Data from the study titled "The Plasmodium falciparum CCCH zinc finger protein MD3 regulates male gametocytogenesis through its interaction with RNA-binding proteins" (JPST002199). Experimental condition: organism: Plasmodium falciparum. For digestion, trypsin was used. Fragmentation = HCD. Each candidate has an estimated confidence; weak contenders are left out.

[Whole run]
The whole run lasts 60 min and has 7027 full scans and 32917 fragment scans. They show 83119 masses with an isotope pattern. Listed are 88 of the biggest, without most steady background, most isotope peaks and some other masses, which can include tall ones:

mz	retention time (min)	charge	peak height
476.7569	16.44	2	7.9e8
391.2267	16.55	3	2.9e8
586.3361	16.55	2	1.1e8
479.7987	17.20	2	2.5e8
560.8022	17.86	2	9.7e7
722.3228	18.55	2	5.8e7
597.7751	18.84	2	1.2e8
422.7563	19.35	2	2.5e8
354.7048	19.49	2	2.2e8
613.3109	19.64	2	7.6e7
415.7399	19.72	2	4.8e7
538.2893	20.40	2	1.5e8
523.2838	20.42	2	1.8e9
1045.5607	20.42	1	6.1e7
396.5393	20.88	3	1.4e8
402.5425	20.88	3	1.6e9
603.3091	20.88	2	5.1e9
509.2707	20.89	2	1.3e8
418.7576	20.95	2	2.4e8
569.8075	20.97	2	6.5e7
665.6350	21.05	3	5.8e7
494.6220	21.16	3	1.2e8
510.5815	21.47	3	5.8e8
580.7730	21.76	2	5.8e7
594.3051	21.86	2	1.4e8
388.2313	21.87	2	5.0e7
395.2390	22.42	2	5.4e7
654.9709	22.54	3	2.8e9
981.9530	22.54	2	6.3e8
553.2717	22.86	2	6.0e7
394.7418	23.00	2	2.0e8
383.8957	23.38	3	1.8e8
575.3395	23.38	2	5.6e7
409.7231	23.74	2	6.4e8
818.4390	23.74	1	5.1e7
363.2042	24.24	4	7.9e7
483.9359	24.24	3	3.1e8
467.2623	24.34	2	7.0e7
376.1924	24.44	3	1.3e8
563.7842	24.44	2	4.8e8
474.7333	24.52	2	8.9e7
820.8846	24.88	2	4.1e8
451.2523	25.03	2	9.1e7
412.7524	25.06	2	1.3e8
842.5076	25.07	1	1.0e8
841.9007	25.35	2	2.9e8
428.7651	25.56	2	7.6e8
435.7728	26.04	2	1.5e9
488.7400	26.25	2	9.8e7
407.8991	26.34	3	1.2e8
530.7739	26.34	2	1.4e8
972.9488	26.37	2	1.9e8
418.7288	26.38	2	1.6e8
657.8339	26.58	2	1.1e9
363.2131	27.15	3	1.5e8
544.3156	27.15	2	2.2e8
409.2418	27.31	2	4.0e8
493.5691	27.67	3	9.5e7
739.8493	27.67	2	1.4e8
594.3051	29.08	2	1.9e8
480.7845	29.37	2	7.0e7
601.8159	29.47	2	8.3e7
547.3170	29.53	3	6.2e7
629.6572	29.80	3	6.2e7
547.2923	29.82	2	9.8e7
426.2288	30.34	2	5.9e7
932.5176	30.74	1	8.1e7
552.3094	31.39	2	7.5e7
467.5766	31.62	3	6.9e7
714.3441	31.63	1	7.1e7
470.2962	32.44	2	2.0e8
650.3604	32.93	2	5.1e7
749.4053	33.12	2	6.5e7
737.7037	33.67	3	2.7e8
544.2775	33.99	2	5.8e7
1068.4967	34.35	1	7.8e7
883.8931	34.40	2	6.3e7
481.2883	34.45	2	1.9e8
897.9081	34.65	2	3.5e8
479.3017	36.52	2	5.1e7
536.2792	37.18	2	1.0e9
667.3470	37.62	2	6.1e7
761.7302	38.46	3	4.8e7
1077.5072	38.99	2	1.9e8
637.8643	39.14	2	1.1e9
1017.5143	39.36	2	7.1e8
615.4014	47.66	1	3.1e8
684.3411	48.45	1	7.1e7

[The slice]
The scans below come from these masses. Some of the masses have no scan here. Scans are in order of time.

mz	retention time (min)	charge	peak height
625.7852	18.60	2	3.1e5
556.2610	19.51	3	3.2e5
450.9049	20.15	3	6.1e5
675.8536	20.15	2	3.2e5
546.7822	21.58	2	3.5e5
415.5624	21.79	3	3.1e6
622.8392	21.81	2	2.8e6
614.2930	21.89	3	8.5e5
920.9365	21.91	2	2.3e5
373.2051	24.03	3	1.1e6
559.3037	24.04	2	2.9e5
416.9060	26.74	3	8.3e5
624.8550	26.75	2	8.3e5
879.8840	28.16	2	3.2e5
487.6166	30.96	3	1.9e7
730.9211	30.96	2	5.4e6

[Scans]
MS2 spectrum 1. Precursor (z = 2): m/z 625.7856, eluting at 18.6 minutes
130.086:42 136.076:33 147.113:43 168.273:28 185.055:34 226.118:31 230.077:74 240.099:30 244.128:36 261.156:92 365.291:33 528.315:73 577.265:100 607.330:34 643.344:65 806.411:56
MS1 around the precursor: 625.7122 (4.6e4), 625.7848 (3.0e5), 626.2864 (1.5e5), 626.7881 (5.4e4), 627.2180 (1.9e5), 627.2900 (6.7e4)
Candidates, best first:
#1 DNNTYDGPINK | 99%
Ion assignments:
130.086 42 y1-NH3
136.076 33 Imm-Y
147.113 43 y1
168.273 28 ?
185.055 34 ?
226.118 31 ?
230.077 74 b2
240.099 30 ?
244.128 36 y2-NH3
261.156 92 y2
365.291 33 ?
528.315 73 y5
577.265 100 ?
607.330 34 ?
643.344 65 y6
806.411 56 y7

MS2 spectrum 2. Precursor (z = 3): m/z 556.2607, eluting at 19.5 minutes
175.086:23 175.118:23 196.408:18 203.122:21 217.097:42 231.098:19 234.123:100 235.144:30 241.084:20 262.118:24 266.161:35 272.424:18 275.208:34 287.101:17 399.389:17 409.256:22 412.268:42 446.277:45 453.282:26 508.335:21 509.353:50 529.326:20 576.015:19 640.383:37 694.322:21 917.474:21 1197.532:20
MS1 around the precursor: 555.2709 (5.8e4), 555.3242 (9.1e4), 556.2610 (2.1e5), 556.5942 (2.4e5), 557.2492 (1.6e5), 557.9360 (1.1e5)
Candidates, best first:
#1 NFEEETNYDIHKK | 90%
Ion assignments:
175.086 23 ?
175.118 23 ?
196.408 18 ?
203.122 21 ?
217.097 42 ?
231.098 19 ?
234.123 100 a2
235.144 30 ?
241.084 20 ?
262.118 24 b2
266.161 35 ?
272.424 18 ?
275.208 34 y2
287.101 17 ?
399.389 17 ?
409.256 22 ?
412.268 42 y3
446.277 45 ?
453.282 26 ?
508.335 21 ?
509.353 50 ?
529.326 20 ?
576.015 19 ?
640.383 37 y5
694.322 21 y11-H2O(2+)
917.474 21 y7
1197.532 20 ?

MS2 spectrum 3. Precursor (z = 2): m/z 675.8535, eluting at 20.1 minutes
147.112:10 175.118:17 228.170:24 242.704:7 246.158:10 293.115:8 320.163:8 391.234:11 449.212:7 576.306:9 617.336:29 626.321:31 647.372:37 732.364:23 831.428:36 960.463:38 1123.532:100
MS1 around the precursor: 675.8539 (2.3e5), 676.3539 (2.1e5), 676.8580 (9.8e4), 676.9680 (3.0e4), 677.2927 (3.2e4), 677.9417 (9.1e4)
Candidates, best first:
#1 VKYEVDQNSIR | 99%
Ion assignments:
147.112 10 ?
175.118 17 y1
228.170 24 b2
242.704 7 ?
246.158 10 ?
293.115 8 ?
320.163 8 ?
391.234 11 b3
449.212 7 ?
576.306 9 ?
617.336 29 y5
626.321 31 y10(2+)
647.372 37 ?
732.364 23 y6
831.428 36 y7
960.463 38 y8
1123.532 100 y9

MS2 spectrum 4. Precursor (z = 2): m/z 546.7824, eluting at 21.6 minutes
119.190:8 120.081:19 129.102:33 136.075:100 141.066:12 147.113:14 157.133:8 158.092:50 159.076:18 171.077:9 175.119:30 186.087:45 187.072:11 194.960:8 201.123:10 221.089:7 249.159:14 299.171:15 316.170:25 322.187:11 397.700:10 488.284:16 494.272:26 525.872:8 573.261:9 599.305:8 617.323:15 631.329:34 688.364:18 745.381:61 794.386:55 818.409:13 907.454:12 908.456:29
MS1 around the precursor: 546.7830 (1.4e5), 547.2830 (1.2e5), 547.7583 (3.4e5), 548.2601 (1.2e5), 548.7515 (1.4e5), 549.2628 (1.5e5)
Candidates, best first:
#1 NAIYHATFR | 99%
Ion assignments:
119.190 8 ?
120.081 19 Imm-F
129.102 33 ?
136.075 100 Imm-Y
141.066 12 ?
147.113 14 ?
157.133 8 ?
158.092 50 a2
159.076 18 ?
171.077 9 ?
175.119 30 y1
186.087 45 b2
187.072 11 ?
194.960 8 ?
201.123 10 ?
221.089 7 ?
249.159 14 ?
299.171 15 b3
316.170 25 y5(2+)
322.187 11 y2
397.700 10 y6(2+)
488.284 16 ?
494.272 26 y4
525.872 8 ?
573.261 9 ?
599.305 8 ?
617.323 15 ?
631.329 34 y5
688.364 18 ?
745.381 61 ?
794.386 55 y6
818.409 13 ?
907.454 12 ?
908.456 29 ?

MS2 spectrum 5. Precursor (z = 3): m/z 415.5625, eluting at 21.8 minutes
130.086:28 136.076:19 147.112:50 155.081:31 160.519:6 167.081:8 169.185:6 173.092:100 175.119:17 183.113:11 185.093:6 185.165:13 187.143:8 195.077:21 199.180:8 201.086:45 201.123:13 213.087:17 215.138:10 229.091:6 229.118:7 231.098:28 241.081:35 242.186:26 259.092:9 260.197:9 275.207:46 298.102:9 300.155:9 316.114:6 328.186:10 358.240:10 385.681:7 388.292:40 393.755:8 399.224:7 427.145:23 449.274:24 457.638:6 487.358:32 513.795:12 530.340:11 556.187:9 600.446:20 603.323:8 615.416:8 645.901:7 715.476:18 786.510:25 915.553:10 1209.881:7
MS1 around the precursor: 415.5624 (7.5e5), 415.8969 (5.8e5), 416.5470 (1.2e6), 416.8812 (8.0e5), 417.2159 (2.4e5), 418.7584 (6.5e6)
Candidates, best first:
#1 AEEEADLVIKK | 99%
Ion assignments:
130.086 28 y1-NH3
136.076 19 ?
147.112 50 y1
155.081 31 ?
160.519 6 ?
167.081 8 ?
169.185 6 ?
173.092 100 a2
175.119 17 ?
183.113 11 ?
185.093 6 ?
185.165 13 ?
187.143 8 ?
195.077 21 ?
199.180 8 ?
201.086 45 b2
201.123 13 internal DL-CO
213.087 17 ?
215.138 10 ?
229.091 6 ?
229.118 7 internal DL
231.098 28 internal EE-CO
241.081 35 internal EE-H2O
242.186 26 internal IK
259.092 9 internal EE
260.197 9 ?
275.207 46 y2
298.102 9 internal EAD-H2O
300.155 9 internal ADL
316.114 6 internal EAD
328.186 10 internal DLV
358.240 10 y6(2+)
385.681 7 ?
388.292 40 y3
393.755 8 y7(2+)
399.224 7 internal ADLV
427.145 23 ?
449.274 24 y8-H2O(2+)
457.638 6 ?
487.358 32 y4
513.795 12 y9-H2O(2+)
530.340 11 ?
556.187 9 ?
600.446 20 y5
603.323 8 ?
615.416 8 ?
645.901 7 ?
715.476 18 y6
786.510 25 y7
915.553 10 y8
1209.881 7 ?

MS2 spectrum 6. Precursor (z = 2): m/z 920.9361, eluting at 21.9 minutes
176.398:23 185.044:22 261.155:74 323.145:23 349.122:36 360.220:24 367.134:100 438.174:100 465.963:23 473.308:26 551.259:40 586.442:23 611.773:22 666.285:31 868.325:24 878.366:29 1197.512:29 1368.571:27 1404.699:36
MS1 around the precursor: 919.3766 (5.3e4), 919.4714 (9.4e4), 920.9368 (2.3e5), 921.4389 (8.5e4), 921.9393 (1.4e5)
Candidates, best first:
#1 DNHALDTQESQELVNK | 90%
Ion assignments:
176.398 23 ?
185.044 22 ?
261.155 74 y2
323.145 23 internal NHA
349.122 36 b3-H2O
360.220 24 y3
367.134 100 b3
438.174 100 b4
465.963 23 ?
473.308 26 y4
551.259 40 b5
586.442 23 ?
611.773 22 ?
666.285 31 b6
868.325 24 ?
878.366 29 b8-NH3
1197.512 29 ?
1368.571 27 b12
1404.699 36 ?

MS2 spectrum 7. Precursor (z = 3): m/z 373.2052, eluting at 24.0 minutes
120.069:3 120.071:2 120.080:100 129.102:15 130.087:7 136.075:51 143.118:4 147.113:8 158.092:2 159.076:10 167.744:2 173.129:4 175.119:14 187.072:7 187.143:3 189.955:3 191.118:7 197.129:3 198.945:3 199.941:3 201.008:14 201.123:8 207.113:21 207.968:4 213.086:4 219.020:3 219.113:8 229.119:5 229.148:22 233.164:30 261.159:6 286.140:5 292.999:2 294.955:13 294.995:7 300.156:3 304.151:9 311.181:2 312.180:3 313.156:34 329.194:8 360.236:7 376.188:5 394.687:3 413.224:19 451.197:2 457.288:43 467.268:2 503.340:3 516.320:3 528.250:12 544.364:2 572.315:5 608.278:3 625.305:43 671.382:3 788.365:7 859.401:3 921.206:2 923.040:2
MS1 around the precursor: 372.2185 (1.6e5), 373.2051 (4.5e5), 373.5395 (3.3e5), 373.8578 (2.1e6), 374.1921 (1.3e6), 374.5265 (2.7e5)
Candidates, best first:
#1 FLDAVDPGRK | 99%
Ion assignments:
120.069 3 ?
120.071 2 ?
120.080 100 Imm-F
129.102 15 y1-H2O
130.087 7 y1-NH3
136.075 51 ?
143.118 4 ?
147.113 8 y1
158.092 2 ?
159.076 10 ?
167.744 2 ?
173.129 4 ?
175.119 14 ?
187.072 7 ?
187.143 3 ?
189.955 3 ?
191.118 7 ?
197.129 3 ?
198.945 3 ?
199.941 3 ?
201.008 14 ?
201.123 8 ?
207.113 21 ?
207.968 4 ?
213.086 4 ?
219.020 3 ?
219.113 8 ?
229.119 5 ?
229.148 22 y4(2+)
233.164 30 a2
261.159 6 b2
286.140 5 internal DAV
292.999 2 ?
294.955 13 ?
294.995 7 ?
300.156 3 internal LDA
304.151 9 ?
311.181 2 internal PGR
312.180 3 ?
313.156 34 ?
329.194 8 ?
360.236 7 y3
376.188 5 b3
394.687 3 ?
413.224 19 ?
451.197 2 ?
457.288 43 y4
467.268 2 ?
503.340 3 ?
516.320 3 ?
528.250 12 ?
544.364 2 ?
572.315 5 y5
608.278 3 ?
625.305 43 ?
671.382 3 y6
788.365 7 ?
859.401 3 ?
921.206 2 ?
923.040 2 ?
Likely co-fragmented peptide: LFAYPDTHR [z=3] - 175.119 is y1 | 312.180 is y2 | 413.224 is y3 | 528.250 is y4 | 625.305 is y5 | 788.365 is y6 | 859.401 is y7

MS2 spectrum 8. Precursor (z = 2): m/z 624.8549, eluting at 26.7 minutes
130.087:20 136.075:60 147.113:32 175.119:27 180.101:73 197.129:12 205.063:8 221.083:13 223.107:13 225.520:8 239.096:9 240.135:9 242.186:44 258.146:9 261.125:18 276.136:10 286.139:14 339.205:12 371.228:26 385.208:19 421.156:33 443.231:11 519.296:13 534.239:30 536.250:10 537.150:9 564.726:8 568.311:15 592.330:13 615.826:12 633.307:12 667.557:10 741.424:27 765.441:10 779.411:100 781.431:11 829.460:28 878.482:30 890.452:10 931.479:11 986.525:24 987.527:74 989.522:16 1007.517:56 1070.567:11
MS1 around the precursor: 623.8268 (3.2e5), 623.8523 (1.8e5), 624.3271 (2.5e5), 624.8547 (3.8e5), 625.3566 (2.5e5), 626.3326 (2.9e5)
Candidates, best first:
#1 LKEVPYC[Carbamidomethyl]IVK | 99%
Ion assignments:
130.087 20 y1-NH3
136.075 60 Imm-Y
147.113 32 y1
175.119 27 ?
180.101 73 ?
197.129 12 internal VP
205.063 8 ?
221.083 13 ?
223.107 13 ?
225.520 8 ?
239.096 9 ?
240.135 9 internal KE-H2O
242.186 44 b2
258.146 9 internal KE
261.125 18 internal PY
276.136 10 ?
286.139 14 ?
339.205 12 ?
371.228 26 b3
385.208 19 ?
421.156 33 internal PYC[Carbamidomethyl]
443.231 11 ?
519.296 13 y4
534.239 30 internal PYC[Carbamidomethyl]I
536.250 10 internal YC[Carbamidomethyl]IV
537.150 9 ?
564.726 8 ?
568.311 15 y9(2+)
592.330 13 ?
615.826 12 ?
633.307 12 internal PYC[Carbamidomethyl]IV
667.557 10 ?
741.424 27 ?
765.441 10 ?
779.411 100 y6
781.431 11 ?
829.460 28 ?
878.482 30 y7
890.452 10 b7
931.479 11 ?
986.525 24 ?
987.527 74 ?
989.522 16 y8-H2O
1007.517 56 y8
1070.567 11 ?

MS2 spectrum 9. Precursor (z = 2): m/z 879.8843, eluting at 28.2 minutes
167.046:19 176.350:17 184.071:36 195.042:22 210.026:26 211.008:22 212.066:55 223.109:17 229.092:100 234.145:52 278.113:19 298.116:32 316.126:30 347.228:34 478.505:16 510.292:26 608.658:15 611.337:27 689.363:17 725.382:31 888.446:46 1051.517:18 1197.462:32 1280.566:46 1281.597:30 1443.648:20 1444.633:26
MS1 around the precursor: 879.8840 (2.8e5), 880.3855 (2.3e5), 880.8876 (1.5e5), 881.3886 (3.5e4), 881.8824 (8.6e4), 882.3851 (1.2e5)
Candidates, best first:
#1 NNSYNDYYNTYLSK | 99%
Ion assignments:
167.046 19 ?
176.350 17 ?
184.071 36 ?
195.042 22 ?
210.026 26 ?
211.008 22 ?
212.066 55 b2-NH3
223.109 17 ?
229.092 100 b2
234.145 52 y2
278.113 19 internal YN
298.116 32 b3-H2O
316.126 30 b3
347.228 34 y3
478.505 16 ?
510.292 26 y4
608.658 15 ?
611.337 27 y5
689.363 17 ?
725.382 31 y6
888.446 46 y7
1051.517 18 y8
1197.462 32 ?
1280.566 46 y10
1281.597 30 ?
1443.648 20 y11
1444.633 26 ?

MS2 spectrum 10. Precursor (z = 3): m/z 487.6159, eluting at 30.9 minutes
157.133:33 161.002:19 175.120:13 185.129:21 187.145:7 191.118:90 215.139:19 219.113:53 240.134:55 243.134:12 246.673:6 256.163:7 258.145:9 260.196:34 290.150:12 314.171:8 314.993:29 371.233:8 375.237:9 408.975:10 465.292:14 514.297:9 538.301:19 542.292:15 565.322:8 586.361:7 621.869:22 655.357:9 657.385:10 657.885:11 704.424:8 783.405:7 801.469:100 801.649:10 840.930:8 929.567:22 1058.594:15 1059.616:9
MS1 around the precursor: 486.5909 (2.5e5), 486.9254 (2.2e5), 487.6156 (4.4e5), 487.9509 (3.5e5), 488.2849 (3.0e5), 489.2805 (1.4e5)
Candidates, best first:
#1 FAALEKPTTLELK | 99%
Ion assignments:
157.133 33 internal AL-CO
161.002 19 ?
175.120 13 ?
185.129 21 internal AL
187.145 7 internal TL-CO
191.118 90 a2
215.139 19 internal TL
219.113 53 b2
240.134 55 internal EK-H2O
243.134 12 internal LE
246.673 6 ?
256.163 7 ?
258.145 9 internal EK
260.196 34 y2
290.150 12 b3
314.171 8 internal ALE
314.993 29 ?
371.233 8 y3-H2O
375.237 9 ?
408.975 10 ?
465.292 14 y8(2+)
514.297 9 ?
538.301 19 ?
542.292 15 ?
565.322 8 ?
586.361 7 y10(2+)
621.869 22 y11(2+)
655.357 9 ?
657.385 10 y12(2+)
657.885 11 y12(2+) isotope
704.424 8 y6
783.405 7 ?
801.469 100 y7
801.649 10 ?
840.930 8 ?
929.567 22 y8
1058.594 15 y9
1059.616 9 ?

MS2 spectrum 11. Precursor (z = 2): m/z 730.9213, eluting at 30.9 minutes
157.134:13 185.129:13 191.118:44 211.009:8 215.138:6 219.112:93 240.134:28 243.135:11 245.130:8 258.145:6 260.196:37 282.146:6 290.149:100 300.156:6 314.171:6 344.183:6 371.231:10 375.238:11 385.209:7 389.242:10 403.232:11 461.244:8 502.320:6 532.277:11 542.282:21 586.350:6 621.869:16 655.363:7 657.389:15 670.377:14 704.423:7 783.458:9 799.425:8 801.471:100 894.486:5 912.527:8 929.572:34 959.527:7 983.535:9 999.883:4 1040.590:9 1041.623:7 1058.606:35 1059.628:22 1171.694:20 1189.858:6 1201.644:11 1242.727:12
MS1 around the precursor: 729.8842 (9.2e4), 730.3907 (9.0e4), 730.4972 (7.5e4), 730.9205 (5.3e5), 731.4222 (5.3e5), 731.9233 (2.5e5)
Same neutral mass as scan 10, at another charge and at about the same time. Recurring here: that scan's y2, y6, y7, y8, y9, y10(2+), y11(2+) and y12(2+).
Candidates, best first:
#1 FAALEKPTTLELK | 99%
Ion assignments:
157.134 13 internal AL-CO
185.129 13 internal AL
191.118 44 a2
211.009 8 ?
215.138 6 internal TL
219.112 93 b2
240.134 28 internal EK-H2O
243.135 11 internal LE
245.130 8 ?
258.145 6 internal EK
260.196 37 y2
282.146 6 internal PTT-H2O
290.149 100 b3
300.156 6 internal PTT
314.171 6 internal ALE
344.183 6 internal TLE
371.231 10 y3-H2O
375.238 11 a4
385.209 7 internal AALE
389.242 10 y3
403.232 11 b4
461.244 8 ?
502.320 6 y4
532.277 11 b5
542.282 21 internal PTTLE
586.350 6 y10(2+)
621.869 16 y11(2+)
655.363 7 internal PTTLEL
657.389 15 y12(2+)
670.377 14 ?
704.423 7 y6
783.458 9 y7-H2O
799.425 8 ?
801.471 100 y7
894.486 5 ?
912.527 8 y8-NH3
929.572 34 y8
959.527 7 b9
983.535 9 ?
999.883 4 ?
1040.590 9 y9-H2O
1041.623 7 ?
1058.606 35 y9
1059.628 22 ?
1171.694 20 y10
1189.858 6 ?
1201.644 11 b11
1242.727 12 y11

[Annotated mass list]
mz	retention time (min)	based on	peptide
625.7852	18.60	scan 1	DNNTYDGPINK
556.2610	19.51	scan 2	NFEEETNYDIHKK
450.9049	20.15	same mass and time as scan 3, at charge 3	VKYEVDQNSIR
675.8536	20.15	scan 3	VKYEVDQNSIR
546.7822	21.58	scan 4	NAIYHATFR
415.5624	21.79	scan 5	AEEEADLVIKK
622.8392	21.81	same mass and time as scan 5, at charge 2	AEEEADLVIKK
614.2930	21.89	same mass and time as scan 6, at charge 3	DNHALDTQESQELVNK
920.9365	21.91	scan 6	DNHALDTQESQELVNK
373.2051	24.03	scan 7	FLDAVDPGRK
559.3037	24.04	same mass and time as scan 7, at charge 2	FLDAVDPGRK
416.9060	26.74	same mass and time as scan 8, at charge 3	LKEVPYC[Carbamidomethyl]IVK
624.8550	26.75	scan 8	LKEVPYC[Carbamidomethyl]IVK
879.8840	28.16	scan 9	NNSYNDYYNTYLSK
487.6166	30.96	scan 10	FAALEKPTTLELK
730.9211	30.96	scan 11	FAALEKPTTLELK